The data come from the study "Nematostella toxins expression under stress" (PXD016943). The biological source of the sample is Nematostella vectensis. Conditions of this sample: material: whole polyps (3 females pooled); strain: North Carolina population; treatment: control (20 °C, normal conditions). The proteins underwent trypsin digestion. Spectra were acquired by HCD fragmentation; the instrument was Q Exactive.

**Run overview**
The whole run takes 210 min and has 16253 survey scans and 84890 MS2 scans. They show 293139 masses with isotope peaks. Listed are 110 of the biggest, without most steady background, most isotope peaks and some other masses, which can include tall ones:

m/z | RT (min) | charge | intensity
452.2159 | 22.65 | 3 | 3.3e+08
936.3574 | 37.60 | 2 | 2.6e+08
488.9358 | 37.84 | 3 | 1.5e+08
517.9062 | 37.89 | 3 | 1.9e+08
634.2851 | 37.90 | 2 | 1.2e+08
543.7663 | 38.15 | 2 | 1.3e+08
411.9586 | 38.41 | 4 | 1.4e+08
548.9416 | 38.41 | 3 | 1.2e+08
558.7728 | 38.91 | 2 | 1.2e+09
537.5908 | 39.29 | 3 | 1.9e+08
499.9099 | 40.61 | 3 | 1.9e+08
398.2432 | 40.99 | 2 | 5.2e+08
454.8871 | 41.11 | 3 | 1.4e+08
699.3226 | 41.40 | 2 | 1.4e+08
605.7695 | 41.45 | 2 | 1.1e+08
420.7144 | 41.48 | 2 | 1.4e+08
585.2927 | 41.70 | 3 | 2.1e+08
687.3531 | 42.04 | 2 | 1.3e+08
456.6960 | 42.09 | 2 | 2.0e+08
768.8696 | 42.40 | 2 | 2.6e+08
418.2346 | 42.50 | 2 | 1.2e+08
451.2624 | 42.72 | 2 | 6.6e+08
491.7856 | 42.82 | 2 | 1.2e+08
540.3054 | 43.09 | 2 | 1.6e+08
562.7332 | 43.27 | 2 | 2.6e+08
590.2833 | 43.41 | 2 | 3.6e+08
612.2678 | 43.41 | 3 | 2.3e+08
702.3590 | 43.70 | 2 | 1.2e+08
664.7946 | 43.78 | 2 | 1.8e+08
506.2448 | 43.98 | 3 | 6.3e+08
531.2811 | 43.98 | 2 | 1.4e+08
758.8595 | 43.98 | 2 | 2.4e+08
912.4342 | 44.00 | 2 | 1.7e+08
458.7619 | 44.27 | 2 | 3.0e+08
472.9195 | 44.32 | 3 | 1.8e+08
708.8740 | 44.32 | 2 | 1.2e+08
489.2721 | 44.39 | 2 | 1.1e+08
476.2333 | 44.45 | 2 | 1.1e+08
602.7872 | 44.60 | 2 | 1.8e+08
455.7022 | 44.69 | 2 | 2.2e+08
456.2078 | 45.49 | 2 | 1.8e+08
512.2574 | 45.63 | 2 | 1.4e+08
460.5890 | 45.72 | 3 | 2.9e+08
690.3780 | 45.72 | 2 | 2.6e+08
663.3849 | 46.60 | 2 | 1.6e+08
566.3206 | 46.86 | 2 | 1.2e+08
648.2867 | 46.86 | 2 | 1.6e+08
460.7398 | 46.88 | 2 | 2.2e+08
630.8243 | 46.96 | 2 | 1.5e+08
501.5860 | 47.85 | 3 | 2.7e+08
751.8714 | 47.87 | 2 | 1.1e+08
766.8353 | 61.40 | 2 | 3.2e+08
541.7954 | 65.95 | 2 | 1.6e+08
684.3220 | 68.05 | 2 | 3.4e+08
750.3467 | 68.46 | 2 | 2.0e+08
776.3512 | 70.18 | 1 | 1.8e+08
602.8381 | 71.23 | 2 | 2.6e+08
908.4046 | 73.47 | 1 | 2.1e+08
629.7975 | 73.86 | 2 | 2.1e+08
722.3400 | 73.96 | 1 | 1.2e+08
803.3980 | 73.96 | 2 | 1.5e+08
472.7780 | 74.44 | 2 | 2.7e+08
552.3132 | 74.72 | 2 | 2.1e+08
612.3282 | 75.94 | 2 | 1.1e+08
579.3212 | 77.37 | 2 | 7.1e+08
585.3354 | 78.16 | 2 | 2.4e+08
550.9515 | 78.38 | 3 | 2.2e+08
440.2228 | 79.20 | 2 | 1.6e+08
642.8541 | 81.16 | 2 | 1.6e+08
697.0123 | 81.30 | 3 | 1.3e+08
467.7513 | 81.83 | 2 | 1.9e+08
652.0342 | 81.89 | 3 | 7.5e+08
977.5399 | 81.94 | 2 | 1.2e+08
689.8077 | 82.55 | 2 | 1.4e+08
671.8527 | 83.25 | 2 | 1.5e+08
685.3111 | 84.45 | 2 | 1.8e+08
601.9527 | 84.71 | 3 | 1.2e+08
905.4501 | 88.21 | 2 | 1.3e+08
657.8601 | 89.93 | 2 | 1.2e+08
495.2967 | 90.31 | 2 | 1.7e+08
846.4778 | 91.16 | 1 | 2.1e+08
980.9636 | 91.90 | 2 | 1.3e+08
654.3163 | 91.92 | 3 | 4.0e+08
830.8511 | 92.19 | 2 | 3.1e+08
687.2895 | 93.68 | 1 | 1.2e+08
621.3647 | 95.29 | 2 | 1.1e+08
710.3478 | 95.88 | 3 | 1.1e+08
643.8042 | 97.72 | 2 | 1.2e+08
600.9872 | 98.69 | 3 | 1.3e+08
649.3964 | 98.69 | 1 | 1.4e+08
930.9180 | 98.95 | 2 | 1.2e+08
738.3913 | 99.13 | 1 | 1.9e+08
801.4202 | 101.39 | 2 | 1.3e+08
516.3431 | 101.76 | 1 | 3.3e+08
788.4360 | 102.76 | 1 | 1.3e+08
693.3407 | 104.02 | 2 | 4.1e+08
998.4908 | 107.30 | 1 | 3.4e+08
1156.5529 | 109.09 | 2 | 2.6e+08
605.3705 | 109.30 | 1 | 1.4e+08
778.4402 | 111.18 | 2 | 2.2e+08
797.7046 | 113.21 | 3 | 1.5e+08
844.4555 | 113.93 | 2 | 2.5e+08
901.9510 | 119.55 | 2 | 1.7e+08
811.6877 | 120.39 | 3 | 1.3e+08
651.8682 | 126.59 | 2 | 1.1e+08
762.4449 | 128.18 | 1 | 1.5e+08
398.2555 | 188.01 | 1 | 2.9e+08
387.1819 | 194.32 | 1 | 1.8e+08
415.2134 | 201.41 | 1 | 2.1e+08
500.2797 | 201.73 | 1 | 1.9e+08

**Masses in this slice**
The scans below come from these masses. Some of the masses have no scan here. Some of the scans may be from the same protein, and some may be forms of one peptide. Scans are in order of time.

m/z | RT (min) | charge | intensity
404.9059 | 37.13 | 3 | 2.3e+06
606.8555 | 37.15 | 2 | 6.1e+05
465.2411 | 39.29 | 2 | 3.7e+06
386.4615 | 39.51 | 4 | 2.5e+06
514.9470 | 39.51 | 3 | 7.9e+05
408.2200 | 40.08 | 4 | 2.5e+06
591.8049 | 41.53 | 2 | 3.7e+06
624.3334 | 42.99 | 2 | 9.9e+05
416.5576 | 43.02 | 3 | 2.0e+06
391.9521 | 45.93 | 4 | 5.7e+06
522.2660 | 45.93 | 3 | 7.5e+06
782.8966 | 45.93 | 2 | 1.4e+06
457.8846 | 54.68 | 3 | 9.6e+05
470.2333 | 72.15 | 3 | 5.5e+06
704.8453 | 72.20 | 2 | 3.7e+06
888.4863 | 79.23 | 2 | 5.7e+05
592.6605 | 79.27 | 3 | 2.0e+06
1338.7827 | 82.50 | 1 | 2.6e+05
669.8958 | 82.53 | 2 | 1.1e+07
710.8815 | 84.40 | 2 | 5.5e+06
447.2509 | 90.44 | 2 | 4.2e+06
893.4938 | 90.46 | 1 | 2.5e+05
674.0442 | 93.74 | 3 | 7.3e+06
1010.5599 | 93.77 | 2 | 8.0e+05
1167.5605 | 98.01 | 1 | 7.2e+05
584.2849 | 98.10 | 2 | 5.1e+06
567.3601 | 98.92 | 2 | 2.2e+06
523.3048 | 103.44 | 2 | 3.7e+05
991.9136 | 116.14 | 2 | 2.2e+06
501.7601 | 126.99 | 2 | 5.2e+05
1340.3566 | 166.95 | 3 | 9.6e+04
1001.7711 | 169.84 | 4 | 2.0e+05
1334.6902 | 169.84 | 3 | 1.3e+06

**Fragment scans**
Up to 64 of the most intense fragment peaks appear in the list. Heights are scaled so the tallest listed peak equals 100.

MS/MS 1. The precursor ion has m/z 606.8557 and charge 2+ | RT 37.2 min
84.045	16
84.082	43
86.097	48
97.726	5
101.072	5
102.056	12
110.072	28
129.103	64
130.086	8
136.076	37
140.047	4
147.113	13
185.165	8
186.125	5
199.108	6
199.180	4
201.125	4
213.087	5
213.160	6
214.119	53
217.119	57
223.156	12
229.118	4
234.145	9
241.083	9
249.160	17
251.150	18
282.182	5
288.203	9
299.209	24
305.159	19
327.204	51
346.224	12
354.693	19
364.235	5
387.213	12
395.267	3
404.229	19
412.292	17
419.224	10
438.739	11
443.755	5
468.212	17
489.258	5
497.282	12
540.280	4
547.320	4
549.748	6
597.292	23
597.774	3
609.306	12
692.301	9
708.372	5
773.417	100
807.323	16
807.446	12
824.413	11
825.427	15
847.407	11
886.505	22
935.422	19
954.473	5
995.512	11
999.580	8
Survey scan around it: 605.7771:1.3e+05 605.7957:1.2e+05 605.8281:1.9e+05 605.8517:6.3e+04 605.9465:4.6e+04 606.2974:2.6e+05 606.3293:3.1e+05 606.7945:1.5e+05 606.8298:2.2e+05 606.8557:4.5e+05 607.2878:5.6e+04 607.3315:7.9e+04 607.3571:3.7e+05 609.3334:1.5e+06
Call: GGVLLPEKGQSK
ID confidence: 0.99
Identified fragments:
147.113: y1
234.145: y2
419.224: y4
547.320: y5
773.417: y7
387.213: y7^2
886.505: y8
443.755: y8^2
999.580: y9
214.119: b3
327.204: b4
129.103: y1-H2O
130.086: y1-NH3
217.119: y2-NH3
186.125: a3
299.209: a4
540.280: int(PEKGQ)
84.045: imm(E-H2O)
84.082: imm(K-NH3)
86.097: imm(L/I)
101.072: imm(Q)
102.056: imm(E)

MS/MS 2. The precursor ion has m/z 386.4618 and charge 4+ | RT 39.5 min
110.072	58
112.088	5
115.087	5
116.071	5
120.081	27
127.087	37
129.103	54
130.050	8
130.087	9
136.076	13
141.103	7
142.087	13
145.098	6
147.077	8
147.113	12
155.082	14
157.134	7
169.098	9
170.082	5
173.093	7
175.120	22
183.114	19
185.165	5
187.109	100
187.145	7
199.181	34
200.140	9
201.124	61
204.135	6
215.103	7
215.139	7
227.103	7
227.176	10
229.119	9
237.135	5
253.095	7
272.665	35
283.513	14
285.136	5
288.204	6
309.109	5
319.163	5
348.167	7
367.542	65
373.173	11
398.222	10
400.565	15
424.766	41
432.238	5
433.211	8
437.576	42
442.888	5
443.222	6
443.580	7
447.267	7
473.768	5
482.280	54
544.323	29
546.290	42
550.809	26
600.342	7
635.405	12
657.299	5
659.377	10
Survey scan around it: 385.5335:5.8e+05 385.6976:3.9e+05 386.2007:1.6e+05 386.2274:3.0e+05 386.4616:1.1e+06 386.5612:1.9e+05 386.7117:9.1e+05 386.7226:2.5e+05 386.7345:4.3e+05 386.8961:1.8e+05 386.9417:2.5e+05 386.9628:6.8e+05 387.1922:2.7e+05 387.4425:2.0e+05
Call: DVEVHDGRPIHIR
ID confidence: 0.99
Identified fragments:
175.120: y1
288.204: y2
635.405: y5
424.766: y7^2
283.513: y7^3
482.280: y8^2
550.809: y9^2
367.542: y9^3
600.342: y10^2
400.565: y10^3
443.580: y11^3
215.103: b2
473.768: y8-NH3^2
187.109: a2
201.124: int(VE-CO)
229.119: int(VE)
237.135: int(VH)
253.095: int(HD)
110.072: imm(H)
112.088: imm(R-NH3)

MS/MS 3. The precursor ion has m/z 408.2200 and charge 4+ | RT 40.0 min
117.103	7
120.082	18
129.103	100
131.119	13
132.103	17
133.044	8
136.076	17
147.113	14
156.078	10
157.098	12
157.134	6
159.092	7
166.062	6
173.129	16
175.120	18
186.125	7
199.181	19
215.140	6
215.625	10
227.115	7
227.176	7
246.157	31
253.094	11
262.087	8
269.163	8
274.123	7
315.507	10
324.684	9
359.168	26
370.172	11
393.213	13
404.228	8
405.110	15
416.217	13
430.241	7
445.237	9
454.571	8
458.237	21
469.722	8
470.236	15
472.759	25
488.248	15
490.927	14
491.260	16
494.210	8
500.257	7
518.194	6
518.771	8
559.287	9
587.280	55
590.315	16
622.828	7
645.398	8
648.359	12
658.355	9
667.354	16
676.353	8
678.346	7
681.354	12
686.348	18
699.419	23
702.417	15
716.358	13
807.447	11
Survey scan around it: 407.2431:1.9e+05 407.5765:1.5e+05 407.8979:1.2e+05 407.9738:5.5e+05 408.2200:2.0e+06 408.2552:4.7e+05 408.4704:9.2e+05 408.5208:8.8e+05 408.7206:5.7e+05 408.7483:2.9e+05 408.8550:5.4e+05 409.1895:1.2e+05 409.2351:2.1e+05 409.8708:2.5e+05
Call: SRDVEVHDGRPIHI
ID confidence: 0.99
Identified fragments:
132.103: y1
269.163: y2
807.447: y7
404.228: y7^2
472.759: y8^2
315.507: y8^3
359.168: b3
458.237: b4
587.280: b5
686.348: b6
469.722: b8^2
681.354: b12^2
454.571: b12^3
500.257: b13^3
227.115: b2-NH3
430.241: a4
559.287: a5
658.355: a6

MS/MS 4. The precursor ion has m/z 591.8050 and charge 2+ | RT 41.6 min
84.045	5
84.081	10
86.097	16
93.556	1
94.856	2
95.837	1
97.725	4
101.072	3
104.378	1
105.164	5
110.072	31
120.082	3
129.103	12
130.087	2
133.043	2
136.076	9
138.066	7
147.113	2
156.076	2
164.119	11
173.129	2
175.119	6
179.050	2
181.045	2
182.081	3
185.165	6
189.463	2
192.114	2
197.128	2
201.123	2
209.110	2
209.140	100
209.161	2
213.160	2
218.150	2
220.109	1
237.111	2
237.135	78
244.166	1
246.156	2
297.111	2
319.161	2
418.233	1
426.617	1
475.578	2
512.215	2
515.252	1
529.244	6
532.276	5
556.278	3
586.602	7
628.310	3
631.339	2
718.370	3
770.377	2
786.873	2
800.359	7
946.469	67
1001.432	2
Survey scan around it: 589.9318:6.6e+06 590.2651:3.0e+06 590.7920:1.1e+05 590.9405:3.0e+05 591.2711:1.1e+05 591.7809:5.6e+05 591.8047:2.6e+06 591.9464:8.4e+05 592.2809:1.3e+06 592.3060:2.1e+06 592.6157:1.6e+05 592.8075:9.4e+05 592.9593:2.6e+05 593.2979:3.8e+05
Call: HVPMSVNVGDK
ID confidence: 0.99
Identified fragments:
147.113: y1
319.161: y3
418.233: y4
532.276: y5
631.339: y6
718.370: y7
946.469: y9
237.135: b2
129.103: y1-H2O
130.087: y1-NH3
515.252: y5-NH3
209.140: a2
197.128: int(VP)
529.244: int(PMSVN)
628.310: int(PMSVNV)
84.081: imm(K-NH3)
110.072: imm(H)

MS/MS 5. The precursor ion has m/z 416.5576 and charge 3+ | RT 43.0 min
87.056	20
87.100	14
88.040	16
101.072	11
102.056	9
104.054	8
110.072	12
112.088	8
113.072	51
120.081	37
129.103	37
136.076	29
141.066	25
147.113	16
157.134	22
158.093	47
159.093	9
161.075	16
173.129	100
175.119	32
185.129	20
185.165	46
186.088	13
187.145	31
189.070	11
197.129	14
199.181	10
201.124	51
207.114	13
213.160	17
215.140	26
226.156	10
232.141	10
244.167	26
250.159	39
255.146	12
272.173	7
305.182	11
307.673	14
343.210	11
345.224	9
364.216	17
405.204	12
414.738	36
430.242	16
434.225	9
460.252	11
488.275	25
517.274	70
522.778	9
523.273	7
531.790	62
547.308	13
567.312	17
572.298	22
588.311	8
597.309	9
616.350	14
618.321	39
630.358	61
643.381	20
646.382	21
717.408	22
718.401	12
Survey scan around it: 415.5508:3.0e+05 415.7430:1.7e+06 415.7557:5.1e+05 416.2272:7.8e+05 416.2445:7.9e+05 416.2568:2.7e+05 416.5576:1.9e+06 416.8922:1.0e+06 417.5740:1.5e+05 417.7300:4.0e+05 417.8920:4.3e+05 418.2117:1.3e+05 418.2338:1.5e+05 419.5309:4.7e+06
Call: NASFTIDRPAR
ID confidence: 0.98
Identified fragments:
175.119: y1
343.210: y3
250.159: y4^2
307.673: y5^2
364.216: y6^2
414.738: y7^2
488.275: y8^2
531.790: y9^2
567.312: y10^2
186.088: b2
597.309: y5-NH3
523.273: y9-NH3^2
87.056: a1
158.093: a2
88.040: imm(D)
112.088: imm(R-NH3)
120.081: imm(F)

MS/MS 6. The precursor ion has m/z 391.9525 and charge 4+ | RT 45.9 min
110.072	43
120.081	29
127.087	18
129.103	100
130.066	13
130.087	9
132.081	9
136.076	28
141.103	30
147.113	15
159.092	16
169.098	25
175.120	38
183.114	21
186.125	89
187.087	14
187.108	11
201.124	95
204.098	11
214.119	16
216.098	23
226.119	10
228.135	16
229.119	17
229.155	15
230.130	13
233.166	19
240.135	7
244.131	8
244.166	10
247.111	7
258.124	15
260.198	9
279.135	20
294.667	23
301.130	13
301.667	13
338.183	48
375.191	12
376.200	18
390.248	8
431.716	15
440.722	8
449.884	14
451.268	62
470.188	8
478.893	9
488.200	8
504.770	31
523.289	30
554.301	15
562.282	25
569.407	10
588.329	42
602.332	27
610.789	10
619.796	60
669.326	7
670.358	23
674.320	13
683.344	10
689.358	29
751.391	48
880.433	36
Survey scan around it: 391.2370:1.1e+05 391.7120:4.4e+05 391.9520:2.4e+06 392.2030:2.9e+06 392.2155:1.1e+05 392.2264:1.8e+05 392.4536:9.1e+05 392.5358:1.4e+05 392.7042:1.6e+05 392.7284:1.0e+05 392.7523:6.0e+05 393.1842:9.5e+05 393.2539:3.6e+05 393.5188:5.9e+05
Call: INVDDKEYHIYR
ID confidence: 0.99
Identified fragments:
175.120: y1
338.183: y2
451.268: y3
588.329: y4
294.667: y4^2
751.391: y5
376.200: y5^2
880.433: y6
440.722: y6^2
504.770: y7^2
562.282: y8^2
375.191: y8^3
619.796: y9^2
669.326: y10^2
228.135: b2
431.716: y6-H2O^2
610.789: y9-H2O^2
488.200: int(DDKE)
110.072: imm(H)
136.076: imm(Y)

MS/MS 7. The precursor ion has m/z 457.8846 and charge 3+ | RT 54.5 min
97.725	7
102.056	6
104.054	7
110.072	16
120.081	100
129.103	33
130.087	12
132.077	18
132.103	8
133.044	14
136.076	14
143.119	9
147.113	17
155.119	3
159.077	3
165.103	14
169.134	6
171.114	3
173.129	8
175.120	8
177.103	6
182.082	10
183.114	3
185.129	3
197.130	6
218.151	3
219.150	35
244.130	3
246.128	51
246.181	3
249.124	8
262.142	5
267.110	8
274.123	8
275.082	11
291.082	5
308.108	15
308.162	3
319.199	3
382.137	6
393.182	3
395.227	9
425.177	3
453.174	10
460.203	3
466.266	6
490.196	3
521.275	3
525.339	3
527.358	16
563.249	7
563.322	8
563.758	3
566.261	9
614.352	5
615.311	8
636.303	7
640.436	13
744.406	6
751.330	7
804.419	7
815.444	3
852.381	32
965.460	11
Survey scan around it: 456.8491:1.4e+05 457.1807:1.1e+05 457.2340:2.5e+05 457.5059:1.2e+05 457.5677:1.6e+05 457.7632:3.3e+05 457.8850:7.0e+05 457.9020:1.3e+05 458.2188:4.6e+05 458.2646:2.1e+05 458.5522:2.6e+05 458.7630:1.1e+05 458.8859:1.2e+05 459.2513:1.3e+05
Call: VFC(+57.02)ITDDKMDK
ID confidence: 0.99
Identified fragments:
147.113: y1
262.142: y2
393.182: y3
521.275: y4
636.303: y5
751.330: y6
852.381: y7
965.460: y8
563.249: y9^2
129.103: y1-H2O
130.087: y1-NH3
244.130: y2-H2O
219.150: a2
460.203: int(TDDK)
490.196: int(C(+57.02)ITD)
104.054: imm(M)
120.081: imm(F)
133.044: imm(C(cam))

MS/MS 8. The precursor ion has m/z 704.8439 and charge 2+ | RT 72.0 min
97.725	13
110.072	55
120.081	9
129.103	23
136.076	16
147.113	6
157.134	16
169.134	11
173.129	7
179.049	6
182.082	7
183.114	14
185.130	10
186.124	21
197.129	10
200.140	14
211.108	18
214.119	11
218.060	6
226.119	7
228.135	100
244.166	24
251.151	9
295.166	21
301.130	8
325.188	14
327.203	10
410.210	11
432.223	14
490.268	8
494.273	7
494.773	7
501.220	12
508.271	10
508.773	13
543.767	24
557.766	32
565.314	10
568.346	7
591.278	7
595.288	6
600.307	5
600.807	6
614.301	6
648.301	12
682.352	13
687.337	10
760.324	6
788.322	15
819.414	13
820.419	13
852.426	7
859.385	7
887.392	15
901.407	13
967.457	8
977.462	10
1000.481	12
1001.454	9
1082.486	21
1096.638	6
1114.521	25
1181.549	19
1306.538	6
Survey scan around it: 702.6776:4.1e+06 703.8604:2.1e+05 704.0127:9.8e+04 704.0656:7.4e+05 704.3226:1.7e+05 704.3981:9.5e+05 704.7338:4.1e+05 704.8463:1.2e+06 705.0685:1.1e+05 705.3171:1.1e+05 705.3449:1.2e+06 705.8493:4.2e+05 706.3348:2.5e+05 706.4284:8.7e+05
Relative to scan 6, this peptide measures about 156.11 Da lighter. The peaks in common include scan 6's b2. Shifted by that mass, divided by the ion's charge: scan 6's y2 to 182.082 (y1 here), y3 to 295.166 (y2 here), y4 to 432.223 (y3 here), y5 to 595.288 (y4 here), y10^2 to 591.278 (y9^2 here).
Call: INVDDKEYHIY
ID confidence: 0.99
Identified fragments:
182.082: y1
295.166: y2
432.223: y3
595.288: y4
852.426: y6
967.457: y7
1082.486: y8
1181.549: y9
591.278: y9^2
648.301: y10^2
228.135: b2
327.203: b3
977.462: b8
1114.521: b9
557.766: b9^2
614.301: b10^2
211.108: b2-NH3
200.140: a2
186.124: int(NV-CO)
214.119: int(NV)
251.151: int(HI)
301.130: int(YH)
110.072: imm(H)
136.076: imm(Y)

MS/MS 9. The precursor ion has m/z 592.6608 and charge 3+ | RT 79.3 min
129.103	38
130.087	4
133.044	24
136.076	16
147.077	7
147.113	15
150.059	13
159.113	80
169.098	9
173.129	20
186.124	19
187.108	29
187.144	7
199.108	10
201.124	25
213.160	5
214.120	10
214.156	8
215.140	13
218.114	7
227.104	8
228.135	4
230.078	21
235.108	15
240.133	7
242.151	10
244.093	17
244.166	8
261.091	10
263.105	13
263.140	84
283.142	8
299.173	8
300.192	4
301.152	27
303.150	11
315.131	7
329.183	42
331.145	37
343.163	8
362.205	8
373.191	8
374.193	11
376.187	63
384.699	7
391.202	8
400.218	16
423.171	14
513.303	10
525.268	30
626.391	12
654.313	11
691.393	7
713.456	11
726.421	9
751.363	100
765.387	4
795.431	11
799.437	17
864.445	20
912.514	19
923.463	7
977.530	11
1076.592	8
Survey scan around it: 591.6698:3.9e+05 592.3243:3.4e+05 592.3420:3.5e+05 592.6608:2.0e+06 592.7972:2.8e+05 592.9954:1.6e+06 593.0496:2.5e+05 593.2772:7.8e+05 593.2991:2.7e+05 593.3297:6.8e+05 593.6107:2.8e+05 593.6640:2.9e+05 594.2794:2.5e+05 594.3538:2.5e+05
Call: SVNVGDKVLLPEYGGTK
ID confidence: 0.99
Identified fragments:
147.113: y1
362.205: y4
525.268: y5
263.140: y5^2
654.313: y6
751.363: y7
376.187: y7^2
864.445: y8
977.530: y9
1076.592: y10
795.431: y15^2
187.108: b2
301.152: b3
400.218: b4
799.437: b8
912.514: b9
513.303: b10^2
129.103: y1-H2O
130.087: y1-NH3
169.098: b2-H2O
283.142: b3-H2O
159.113: a2
186.124: int(VN-CO)
199.108: int(PE-CO)
213.160: int(VL)
214.120: int(VN)
227.104: int(PE)
136.076: imm(Y)

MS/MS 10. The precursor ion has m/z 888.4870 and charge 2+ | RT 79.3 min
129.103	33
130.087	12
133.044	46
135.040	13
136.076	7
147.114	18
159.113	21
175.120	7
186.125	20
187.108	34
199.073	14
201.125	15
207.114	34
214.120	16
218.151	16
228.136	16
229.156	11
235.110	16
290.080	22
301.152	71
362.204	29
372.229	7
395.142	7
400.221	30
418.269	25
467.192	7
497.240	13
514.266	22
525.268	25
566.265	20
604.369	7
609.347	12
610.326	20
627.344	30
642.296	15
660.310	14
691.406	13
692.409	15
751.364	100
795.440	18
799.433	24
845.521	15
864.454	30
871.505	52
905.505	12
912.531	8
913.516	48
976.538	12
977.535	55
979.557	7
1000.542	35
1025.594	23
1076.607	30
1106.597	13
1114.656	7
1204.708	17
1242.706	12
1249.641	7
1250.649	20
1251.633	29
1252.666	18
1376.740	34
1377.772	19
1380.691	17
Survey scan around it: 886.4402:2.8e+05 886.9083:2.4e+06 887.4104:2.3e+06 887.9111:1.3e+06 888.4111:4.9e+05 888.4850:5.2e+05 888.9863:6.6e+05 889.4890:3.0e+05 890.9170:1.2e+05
The same neutral mass as scan 9, at another charge and at about the same time. Shared peaks include that scan's y1, y4, y5, y7, y8, y9, y10 and y15^2.
Call: SVNVGDKVLLPEYGGTK
ID confidence: 0.99
Identified fragments:
147.114: y1
362.204: y4
525.268: y5
751.364: y7
864.454: y8
977.535: y9
1076.607: y10
1204.708: y11
1376.740: y13
795.440: y15^2
187.108: b2
301.152: b3
400.221: b4
799.433: b8
1025.594: b10
129.103: y1-H2O
130.087: y1-NH3
159.113: a2
186.125: int(VN-CO)
214.120: int(VN)
136.076: imm(Y)

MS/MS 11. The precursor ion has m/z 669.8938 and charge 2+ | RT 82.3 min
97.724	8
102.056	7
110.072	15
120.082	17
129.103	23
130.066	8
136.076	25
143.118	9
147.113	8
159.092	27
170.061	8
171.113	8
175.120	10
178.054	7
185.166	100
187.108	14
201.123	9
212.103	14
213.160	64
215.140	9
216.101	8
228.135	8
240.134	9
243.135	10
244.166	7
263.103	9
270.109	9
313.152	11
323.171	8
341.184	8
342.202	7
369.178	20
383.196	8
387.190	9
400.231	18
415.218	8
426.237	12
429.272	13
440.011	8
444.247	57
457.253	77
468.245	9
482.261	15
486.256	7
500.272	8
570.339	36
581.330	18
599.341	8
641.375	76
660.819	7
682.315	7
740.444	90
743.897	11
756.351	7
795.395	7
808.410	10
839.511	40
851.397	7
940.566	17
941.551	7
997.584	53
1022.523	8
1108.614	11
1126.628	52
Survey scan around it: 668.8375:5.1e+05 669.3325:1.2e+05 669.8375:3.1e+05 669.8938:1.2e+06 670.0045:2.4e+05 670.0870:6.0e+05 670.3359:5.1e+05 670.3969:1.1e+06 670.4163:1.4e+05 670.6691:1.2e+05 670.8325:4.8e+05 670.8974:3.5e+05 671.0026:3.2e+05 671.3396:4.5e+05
Call: VLEGTVVAIGPGAR
ID confidence: 0.99
Identified fragments:
175.120: y1
400.231: y4
457.253: y5
570.339: y6
641.375: y7
740.444: y8
839.511: y9
940.566: y10
997.584: y11
1126.628: y12
213.160: b2
342.202: b3
500.272: b5
599.341: b6
1108.614: y12-H2O
482.261: b5-H2O
581.330: b6-H2O
185.166: a2
143.118: int(VA-CO)
171.113: int(VA)
201.123: int(TV)
212.103: int(GPG)
215.140: int(LE-CO)
243.135: int(LE)
387.190: int(EGTV)
102.056: imm(E)

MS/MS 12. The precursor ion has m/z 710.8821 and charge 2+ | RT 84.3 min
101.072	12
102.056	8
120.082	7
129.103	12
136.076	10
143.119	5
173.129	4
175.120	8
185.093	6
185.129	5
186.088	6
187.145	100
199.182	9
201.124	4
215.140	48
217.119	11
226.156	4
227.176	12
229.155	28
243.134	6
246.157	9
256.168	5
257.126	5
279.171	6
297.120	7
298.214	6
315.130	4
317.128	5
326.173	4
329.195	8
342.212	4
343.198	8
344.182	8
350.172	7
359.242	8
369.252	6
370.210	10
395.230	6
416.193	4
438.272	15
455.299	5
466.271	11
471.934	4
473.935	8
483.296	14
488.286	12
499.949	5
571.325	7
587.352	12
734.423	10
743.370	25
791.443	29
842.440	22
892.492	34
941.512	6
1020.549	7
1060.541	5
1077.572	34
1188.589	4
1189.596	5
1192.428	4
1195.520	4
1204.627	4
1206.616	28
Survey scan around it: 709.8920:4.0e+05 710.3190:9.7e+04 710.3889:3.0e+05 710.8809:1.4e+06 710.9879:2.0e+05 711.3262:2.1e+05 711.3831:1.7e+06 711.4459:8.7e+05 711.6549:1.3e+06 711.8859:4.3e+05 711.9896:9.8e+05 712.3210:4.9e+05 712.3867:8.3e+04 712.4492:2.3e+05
Call: TLEGQTGFVEIAR
ID confidence: 0.99
Identified fragments:
175.120: y1
246.157: y2
359.242: y3
488.286: y4
587.352: y5
734.423: y6
791.443: y7
892.492: y8
1020.549: y9
1077.572: y10
1206.616: y11
215.140: b2
344.182: b3
342.212: y3-NH3
1060.541: y10-NH3
1189.596: y11-NH3
326.173: b3-H2O
187.145: a2
185.129: int(IA)
186.088: int(GQ)
243.134: int(LE)
297.120: int(EGQ-H2O)
315.130: int(EGQ)
101.072: imm(Q)
102.056: imm(E)
120.082: imm(F)

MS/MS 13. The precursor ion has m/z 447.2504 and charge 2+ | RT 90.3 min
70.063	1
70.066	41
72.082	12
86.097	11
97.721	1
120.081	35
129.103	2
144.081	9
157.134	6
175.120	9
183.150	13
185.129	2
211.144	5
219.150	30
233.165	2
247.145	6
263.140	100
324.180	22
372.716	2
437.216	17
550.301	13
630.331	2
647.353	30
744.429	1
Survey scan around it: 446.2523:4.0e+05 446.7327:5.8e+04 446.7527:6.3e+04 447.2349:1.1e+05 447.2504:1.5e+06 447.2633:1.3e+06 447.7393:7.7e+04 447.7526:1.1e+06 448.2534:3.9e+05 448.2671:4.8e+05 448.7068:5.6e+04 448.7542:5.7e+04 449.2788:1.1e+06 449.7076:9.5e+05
Call: FVPLFDR
ID confidence: 0.95
Identified fragments:
175.120: y1
437.216: y3
550.301: y4
647.353: y5
324.180: y5^2
247.145: b2
630.331: y5-NH3
219.150: a2
183.150: int(PL-CO)
211.144: int(PL)
70.066: imm(P)
72.082: imm(V)
86.097: imm(L/I)
120.081: imm(F)

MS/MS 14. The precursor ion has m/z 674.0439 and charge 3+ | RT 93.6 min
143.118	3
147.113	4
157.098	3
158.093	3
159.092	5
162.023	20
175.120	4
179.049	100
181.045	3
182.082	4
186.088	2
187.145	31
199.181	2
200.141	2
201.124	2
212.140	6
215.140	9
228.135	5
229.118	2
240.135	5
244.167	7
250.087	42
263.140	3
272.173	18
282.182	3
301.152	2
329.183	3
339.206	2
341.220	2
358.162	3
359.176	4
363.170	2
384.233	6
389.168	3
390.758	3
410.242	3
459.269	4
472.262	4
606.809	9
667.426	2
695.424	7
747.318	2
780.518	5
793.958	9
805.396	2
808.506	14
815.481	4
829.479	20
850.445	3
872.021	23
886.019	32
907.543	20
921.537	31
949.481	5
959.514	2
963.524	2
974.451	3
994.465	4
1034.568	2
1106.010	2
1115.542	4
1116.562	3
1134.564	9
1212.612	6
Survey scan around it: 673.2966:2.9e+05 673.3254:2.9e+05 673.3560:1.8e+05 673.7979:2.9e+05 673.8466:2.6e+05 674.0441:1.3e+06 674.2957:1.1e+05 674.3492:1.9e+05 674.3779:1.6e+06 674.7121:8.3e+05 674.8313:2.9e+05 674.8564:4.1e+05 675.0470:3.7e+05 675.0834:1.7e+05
Call: INRPTLLPPLREGEALAC(+57.02)
ID confidence: 0.99
Identified fragments:
179.049: y1
250.087: y2
363.170: y3
1115.542: y10
1212.612: y11
606.809: y11^2
228.135: b2
384.233: b3
695.424: b6
808.506: b7
793.958: b14^2
829.479: b15^2
886.019: b16^2
921.537: b17^2
339.206: b6-H2O^2
200.141: a2
667.426: a6
187.145: int(TL-CO)
215.140: int(TL)

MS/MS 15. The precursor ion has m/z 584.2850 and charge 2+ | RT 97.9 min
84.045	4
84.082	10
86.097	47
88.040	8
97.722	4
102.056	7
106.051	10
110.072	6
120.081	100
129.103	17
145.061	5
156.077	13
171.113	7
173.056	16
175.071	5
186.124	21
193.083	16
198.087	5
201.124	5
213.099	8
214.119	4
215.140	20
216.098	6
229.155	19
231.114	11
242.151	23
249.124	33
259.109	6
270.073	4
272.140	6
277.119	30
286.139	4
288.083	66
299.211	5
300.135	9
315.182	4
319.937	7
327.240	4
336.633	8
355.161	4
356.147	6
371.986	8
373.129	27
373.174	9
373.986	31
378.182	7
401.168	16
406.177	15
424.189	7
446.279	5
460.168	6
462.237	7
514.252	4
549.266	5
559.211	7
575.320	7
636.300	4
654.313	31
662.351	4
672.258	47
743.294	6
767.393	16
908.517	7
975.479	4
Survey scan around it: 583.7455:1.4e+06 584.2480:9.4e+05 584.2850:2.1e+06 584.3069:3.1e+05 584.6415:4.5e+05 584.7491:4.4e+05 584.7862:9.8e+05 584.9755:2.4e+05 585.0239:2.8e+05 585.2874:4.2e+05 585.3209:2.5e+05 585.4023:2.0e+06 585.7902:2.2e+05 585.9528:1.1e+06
Call: DGDLLGKFESS
ID confidence: 0.99
Identified fragments:
106.051: y1
193.083: y2
654.313: y6
767.393: y7
173.056: b2
288.083: b3
401.168: b4
514.252: b5
975.479: b9
175.071: y2-H2O
636.300: y6-H2O
270.073: b3-H2O
88.040: a1
145.061: a2
373.174: a4
171.113: int(LG)
186.124: int(GK)
249.124: int(FE-CO)
259.109: int(FE-H2O)
277.119: int(FE)
286.139: int(GDL)
299.211: int(LGK)
446.279: int(LGKF)
462.237: int(GKFE)
84.045: imm(E-H2O)
84.082: imm(K-NH3)
86.097: imm(L/I)
102.056: imm(E)
120.081: imm(F)

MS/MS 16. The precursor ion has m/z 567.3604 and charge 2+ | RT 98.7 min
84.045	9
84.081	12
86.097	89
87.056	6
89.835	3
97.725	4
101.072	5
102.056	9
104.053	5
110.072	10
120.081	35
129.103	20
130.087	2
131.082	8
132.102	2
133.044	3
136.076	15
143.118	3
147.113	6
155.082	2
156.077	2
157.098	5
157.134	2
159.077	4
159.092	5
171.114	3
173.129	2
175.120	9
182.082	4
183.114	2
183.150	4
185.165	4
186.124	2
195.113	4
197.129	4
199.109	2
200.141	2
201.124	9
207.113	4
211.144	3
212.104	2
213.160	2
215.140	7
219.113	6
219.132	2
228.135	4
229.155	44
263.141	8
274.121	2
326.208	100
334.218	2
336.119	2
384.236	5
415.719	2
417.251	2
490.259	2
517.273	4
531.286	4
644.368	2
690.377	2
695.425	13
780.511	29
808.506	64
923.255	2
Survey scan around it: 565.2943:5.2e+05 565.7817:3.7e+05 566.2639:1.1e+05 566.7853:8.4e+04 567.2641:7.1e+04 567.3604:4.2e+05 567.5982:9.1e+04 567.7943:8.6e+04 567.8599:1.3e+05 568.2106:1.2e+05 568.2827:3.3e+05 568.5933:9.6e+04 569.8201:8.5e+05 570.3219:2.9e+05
Compared with scan 14, this peptide measures about 886.40 Da lighter. The peaks in common include scan 14's b2, b3, b6 and b7. Shifted by that mass: scan 14's y11 to 326.208 (y3 here).
Call: INRPTLLPPL
ID confidence: 0.99
Identified fragments:
132.102: y1
229.155: y2
326.208: y3
228.135: b2
384.236: b3
695.425: b6
808.506: b7
211.144: y2-H2O
200.141: a2
780.511: a7
171.114: int(PT-CO)
195.113: int(PP)
197.129: int(TL-H2O)
199.109: int(PT)
215.140: int(TL)
86.097: imm(L/I)
87.056: imm(N)

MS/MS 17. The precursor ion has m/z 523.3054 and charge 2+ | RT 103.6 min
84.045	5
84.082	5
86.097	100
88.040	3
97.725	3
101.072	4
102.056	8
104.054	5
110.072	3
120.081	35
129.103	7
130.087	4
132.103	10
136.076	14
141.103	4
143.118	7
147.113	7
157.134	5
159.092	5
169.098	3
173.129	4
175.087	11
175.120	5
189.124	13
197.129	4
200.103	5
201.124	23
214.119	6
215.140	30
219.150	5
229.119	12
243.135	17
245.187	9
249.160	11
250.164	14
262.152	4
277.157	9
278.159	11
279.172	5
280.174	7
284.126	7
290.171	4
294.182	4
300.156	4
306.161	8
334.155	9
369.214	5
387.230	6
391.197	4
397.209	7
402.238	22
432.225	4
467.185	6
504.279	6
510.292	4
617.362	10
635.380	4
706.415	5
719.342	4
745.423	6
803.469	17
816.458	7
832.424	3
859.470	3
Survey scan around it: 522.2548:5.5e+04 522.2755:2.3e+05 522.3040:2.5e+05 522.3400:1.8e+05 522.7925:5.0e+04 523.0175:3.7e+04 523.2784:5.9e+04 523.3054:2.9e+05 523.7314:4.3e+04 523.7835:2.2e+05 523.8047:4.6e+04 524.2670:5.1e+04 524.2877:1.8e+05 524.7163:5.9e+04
Call: LEPADIIFK
ID confidence: 0.99
Identified fragments:
147.113: y1
294.182: y2
635.380: y5
706.415: y6
803.469: y7
402.238: y7^2
243.135: b2
129.103: y1-H2O
130.087: y1-NH3
277.157: y2-NH3
617.362: y5-H2O
215.140: a2
141.103: int(PA-CO)
169.098: int(PA)
201.124: int(DI-CO)
229.119: int(DI)
284.126: int(PAD)
300.156: int(ADI)
397.209: int(PADI)
510.292: int(PADII)
84.045: imm(E-H2O)
84.082: imm(K-NH3)
86.097: imm(L/I)
88.040: imm(D)
102.056: imm(E)
120.081: imm(F)

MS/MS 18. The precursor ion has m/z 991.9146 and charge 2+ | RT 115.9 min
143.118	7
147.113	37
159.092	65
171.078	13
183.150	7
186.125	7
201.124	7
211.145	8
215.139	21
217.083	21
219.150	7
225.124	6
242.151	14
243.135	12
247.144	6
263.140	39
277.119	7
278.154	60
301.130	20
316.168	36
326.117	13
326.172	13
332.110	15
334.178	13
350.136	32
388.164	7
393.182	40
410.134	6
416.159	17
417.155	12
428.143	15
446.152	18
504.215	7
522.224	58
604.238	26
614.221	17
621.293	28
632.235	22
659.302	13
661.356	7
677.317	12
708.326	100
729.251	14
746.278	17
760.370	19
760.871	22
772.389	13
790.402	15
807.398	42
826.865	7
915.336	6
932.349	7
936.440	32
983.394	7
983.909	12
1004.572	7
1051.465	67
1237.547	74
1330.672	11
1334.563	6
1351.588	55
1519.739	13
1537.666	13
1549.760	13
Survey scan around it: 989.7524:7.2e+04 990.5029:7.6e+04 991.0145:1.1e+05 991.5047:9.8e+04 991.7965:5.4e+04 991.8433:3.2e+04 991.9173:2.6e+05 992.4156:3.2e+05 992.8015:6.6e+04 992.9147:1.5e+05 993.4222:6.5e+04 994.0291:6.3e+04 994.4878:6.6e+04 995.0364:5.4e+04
Call: TDDGGWNWDEVSVEDMK
ID confidence: 0.99
Identified fragments:
147.113: y1
278.154: y2
393.182: y3
522.224: y4
621.293: y5
708.326: y6
807.398: y7
936.440: y8
1051.465: y9
1237.547: y10
1351.588: y11
1537.666: y12
217.083: b2
332.110: b3
446.152: b5
632.235: b6
746.278: b7
932.349: b8
504.215: y4-H2O
1334.563: y11-NH3
428.143: b5-H2O
614.221: b6-H2O
729.251: b7-NH3
915.336: b8-NH3
604.238: a6
983.394: precursor-NH3^2
301.130: int(WN)
416.159: int(NWD)
159.092: imm(W)

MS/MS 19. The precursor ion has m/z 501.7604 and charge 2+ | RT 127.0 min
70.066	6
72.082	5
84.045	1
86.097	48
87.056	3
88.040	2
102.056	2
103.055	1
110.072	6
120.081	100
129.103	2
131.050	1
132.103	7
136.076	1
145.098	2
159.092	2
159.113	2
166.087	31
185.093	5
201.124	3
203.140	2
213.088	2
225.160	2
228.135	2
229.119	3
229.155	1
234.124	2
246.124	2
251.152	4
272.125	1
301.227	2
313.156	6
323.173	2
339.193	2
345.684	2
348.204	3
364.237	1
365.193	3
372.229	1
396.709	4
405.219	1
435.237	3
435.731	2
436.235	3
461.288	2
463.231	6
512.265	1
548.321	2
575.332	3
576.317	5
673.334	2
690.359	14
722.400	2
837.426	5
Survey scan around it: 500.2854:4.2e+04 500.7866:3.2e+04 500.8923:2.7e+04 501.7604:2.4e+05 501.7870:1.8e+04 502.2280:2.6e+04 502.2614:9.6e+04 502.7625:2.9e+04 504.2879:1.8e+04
Call: DPLHLNFF
ID confidence: 0.95
Identified fragments:
166.087: y1
313.156: y2
213.088: b2
463.231: b4
576.317: b5
690.359: b6
345.684: b6^2
837.426: b7
435.731: y7-NH3^2
673.334: b6-NH3
88.040: a1
185.093: a2
435.237: a4
548.321: a5
228.135: int(LN)
251.152: int(LH)
348.204: int(PLH)
364.237: int(LHL)
365.193: int(HLN)
461.288: int(PLHL)
512.265: int(HLNF)
575.332: int(PLHLN)
722.400: int(PLHLNF)
70.066: imm(P)
86.097: imm(L/I)
87.056: imm(N)
110.072: imm(H)
120.081: imm(F)

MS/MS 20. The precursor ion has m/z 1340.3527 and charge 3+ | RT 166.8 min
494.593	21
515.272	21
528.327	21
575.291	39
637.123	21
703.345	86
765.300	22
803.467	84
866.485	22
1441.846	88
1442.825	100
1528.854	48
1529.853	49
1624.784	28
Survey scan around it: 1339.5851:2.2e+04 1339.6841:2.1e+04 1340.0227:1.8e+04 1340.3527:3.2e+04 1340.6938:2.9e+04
Call: M(+15.99)SLQVQPVDENFNN(+0.98)LEEWVTVSPVVTLEPADIIFK picked at isotope +1
ID confidence: 0.15
Other contenders: M(+15.99)SLQVQPVDEN(+0.98)FNNLEEWVTVSPVVTLEPADIIFK picked at isotope +1 (prob. 0.15); M(+15.99)SLQVQPVDENFN(+0.98)NLEEWVTVSPVVTLEPADIIFK picked at isotope +1 (prob. 0.15); M(+15.99)SLQVQPVDENFNNLEEWVTVSPVVTLEPADIIFK picked at isotope +2 (prob. 0.15)
Either deamidation, or the instrument picked a heavier isotope.
Identified fragments, taking the likeliest candidate:
803.467: y7
1441.846: y13
1528.854: y14
575.291: b5
703.345: b6
1529.853: y14 iso1

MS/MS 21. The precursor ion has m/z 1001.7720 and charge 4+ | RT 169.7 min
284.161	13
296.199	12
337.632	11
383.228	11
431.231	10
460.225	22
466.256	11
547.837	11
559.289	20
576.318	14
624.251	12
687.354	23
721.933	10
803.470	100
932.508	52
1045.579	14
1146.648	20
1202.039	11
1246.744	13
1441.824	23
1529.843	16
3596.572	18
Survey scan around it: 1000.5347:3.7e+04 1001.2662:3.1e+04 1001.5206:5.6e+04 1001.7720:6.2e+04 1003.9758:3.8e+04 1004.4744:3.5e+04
Call: MSLQVQPVDENFNNLEEWVTVSPVVTLEPADIIFK picked at isotope +3
ID confidence: 0.50
Identified fragments:
803.470: y7
932.508: y8
1045.579: y9
1146.648: y10
1441.824: y13
460.225: b4
559.289: b5
687.354: b6
284.161: int(VSP)
296.199: int(PVV)
383.228: int(VSPV)

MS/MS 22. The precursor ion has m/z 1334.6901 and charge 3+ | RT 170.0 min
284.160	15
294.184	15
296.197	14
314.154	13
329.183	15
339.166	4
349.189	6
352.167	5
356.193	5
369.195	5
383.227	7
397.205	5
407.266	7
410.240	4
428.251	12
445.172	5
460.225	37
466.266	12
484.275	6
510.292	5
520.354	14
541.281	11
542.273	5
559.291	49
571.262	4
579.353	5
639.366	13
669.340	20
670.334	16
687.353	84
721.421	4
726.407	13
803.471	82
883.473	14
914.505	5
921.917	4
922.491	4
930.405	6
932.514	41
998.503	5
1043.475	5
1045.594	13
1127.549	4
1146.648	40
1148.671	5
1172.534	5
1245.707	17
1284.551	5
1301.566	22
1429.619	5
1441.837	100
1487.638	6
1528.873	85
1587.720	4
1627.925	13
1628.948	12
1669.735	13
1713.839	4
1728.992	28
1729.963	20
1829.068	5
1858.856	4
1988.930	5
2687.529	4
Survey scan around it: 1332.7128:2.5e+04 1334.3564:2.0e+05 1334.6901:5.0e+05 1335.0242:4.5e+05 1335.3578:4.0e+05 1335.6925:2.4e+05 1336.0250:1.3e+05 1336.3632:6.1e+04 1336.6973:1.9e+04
Call: MSLQVQPVDENFNNLEEWVTVSPVVTLEPADIIFK picked at isotope +1
ID confidence: 0.80
Other contenders: MSLQVQPVDENFNN(+0.98)LEEWVTVSPVVTLEPADIIFK (prob. 0.05); MSLQVQPVDENFN(+0.98)NLEEWVTVSPVVTLEPADIIFK (prob. 0.05); MSLQVQPVDEN(+0.98)FNNLEEWVTVSPVVTLEPADIIFK (prob. 0.05)
Either deamidation, or the instrument picked a heavier isotope.
Identified fragments, taking the likeliest candidate:
294.184: y2
407.266: y3
520.354: y4
803.471: y7
932.514: y8
1045.594: y9
1146.648: y10
1245.707: y11
1441.837: y13
721.421: y13^2
1528.873: y14
1627.925: y15
1728.992: y16
460.225: b4
559.291: b5
687.353: b6
883.473: b8
998.503: b9
1127.549: b10
1858.856: b16
914.505: y8-H2O
314.154: b3-H2O
541.281: b5-H2O
542.273: b5-NH3
669.340: b6-H2O
670.334: b6-NH3
284.160: int(VSP)
296.197: int(PVV)
329.183: int(SLQ)
356.193: int(QVQ)
428.251: int(SLQV)
445.172: int(EEW)
510.292: int(PADII)

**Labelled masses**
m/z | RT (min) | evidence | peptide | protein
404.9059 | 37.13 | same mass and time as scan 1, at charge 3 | GGVLLPEKGQSK | 10 kDa heat shock protein, mitochondrial (A7RHS8)
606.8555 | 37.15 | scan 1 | GGVLLPEKGQSK | 10 kDa heat shock protein, mitochondrial (A7RHS8)
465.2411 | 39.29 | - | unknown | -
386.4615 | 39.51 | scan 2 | DVEVHDGRPIHIR | ZU5 domain-containing protein (A7RSW5)
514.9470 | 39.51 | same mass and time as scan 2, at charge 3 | DVEVHDGRPIHIR | ZU5 domain-containing protein (A7RSW5)
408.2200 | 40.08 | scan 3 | SRDVEVHDGRPIHI | ZU5 domain-containing protein (A7RSW5)
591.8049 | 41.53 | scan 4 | HVPMSVNVGDK | 10 kDa heat shock protein, mitochondrial (A7RHS8)
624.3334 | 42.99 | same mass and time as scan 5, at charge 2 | NASFTIDRPAR | ZU5 domain-containing protein (A7RSW5)
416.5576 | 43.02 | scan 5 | NASFTIDRPAR | ZU5 domain-containing protein (A7RSW5)
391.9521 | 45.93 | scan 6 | INVDDKEYHIYR | 10 kDa heat shock protein, mitochondrial (A7RHS8)
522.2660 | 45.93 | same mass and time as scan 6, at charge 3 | INVDDKEYHIYR | 10 kDa heat shock protein, mitochondrial (A7RHS8)
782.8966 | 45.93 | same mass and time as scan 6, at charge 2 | INVDDKEYHIYR | 10 kDa heat shock protein, mitochondrial (A7RHS8)
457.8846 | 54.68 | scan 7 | VFC(+57.02)ITDDKMDK | ZU5 domain-containing protein (A7RSW5)
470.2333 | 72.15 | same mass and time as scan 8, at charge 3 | INVDDKEYHIY | 10 kDa heat shock protein, mitochondrial (A7RHS8)
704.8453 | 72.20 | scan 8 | INVDDKEYHIY | 10 kDa heat shock protein, mitochondrial (A7RHS8)
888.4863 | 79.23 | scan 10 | SVNVGDKVLLPEYGGTK | 10 kDa heat shock protein, mitochondrial (A7RHS8)
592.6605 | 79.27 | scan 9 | SVNVGDKVLLPEYGGTK | 10 kDa heat shock protein, mitochondrial (A7RHS8)
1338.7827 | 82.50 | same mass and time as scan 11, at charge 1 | VLEGTVVAIGPGAR | 10 kDa heat shock protein, mitochondrial (A7RHS8)
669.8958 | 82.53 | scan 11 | VLEGTVVAIGPGAR | 10 kDa heat shock protein, mitochondrial (A7RHS8)
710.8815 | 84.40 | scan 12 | TLEGQTGFVEIAR | ZU5 domain-containing protein (A7RSW5)
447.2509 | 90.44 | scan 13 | FVPLFDR | 10 kDa heat shock protein, mitochondrial (A7RHS8)
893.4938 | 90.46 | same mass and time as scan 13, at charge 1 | FVPLFDR | 10 kDa heat shock protein, mitochondrial (A7RHS8)
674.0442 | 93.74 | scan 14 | INRPTLLPPLREGEALAC(+57.02) | ZU5 domain-containing protein (A7RSW5)
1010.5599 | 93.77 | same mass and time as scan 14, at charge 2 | INRPTLLPPLREGEALAC(+57.02) | ZU5 domain-containing protein (A7RSW5)
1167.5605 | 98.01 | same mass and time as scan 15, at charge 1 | DGDLLGKFESS | 10 kDa heat shock protein, mitochondrial (A7RHS8)
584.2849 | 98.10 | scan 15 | DGDLLGKFESS | 10 kDa heat shock protein, mitochondrial (A7RHS8)
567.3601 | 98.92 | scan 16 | INRPTLLPPL | ZU5 domain-containing protein (A7RSW5)
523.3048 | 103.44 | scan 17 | LEPADIIFK | ZU5 domain-containing protein (A7RSW5)
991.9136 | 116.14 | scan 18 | TDDGGWNWDEVSVEDMK | ZU5 domain-containing protein (A7RSW5)
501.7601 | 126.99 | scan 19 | DPLHLNFF | ZU5 domain-containing protein (A7RSW5)
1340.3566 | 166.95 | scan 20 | M(+15.99)SLQVQPVDENFNN(+0.98)LEEWVTVSPVVTLEPADIIFK picked at isotope +1 (only a guess) | ZU5 domain-containing protein (A7RSW5), if the peptide is right
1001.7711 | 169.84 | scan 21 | MSLQVQPVDENFNNLEEWVTVSPVVTLEPADIIFK picked at isotope +3 (uncertain) | ZU5 domain-containing protein (A7RSW5), if the peptide is right
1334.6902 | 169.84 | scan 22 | MSLQVQPVDENFNNLEEWVTVSPVVTLEPADIIFK picked at isotope +1 (uncertain) | ZU5 domain-containing protein (A7RSW5)

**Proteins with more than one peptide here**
- Scans 1, 4, 6, 8, 9, 10, 11, 13 and 15: 8 peptides of 10 kDa heat shock protein, mitochondrial (NEMVEDRAFT_v1g178050, A7RHS8). These scans cover residues 8-14, 28-53 and 59-102 of its 102 residues.
- Scans 2, 3, 5, 7, 12, 14, 16, 17, 18, 19 and 22: 11 peptides of ZU5 domain-containing protein (NEMVEDRAFT_v1g92223, A7RSW5). These scans cover residues 59-76, 114-130, 215-249, 310-320, 369-407 and 418-425 of its 437 residues. Scans 20 and 21 may belong here too.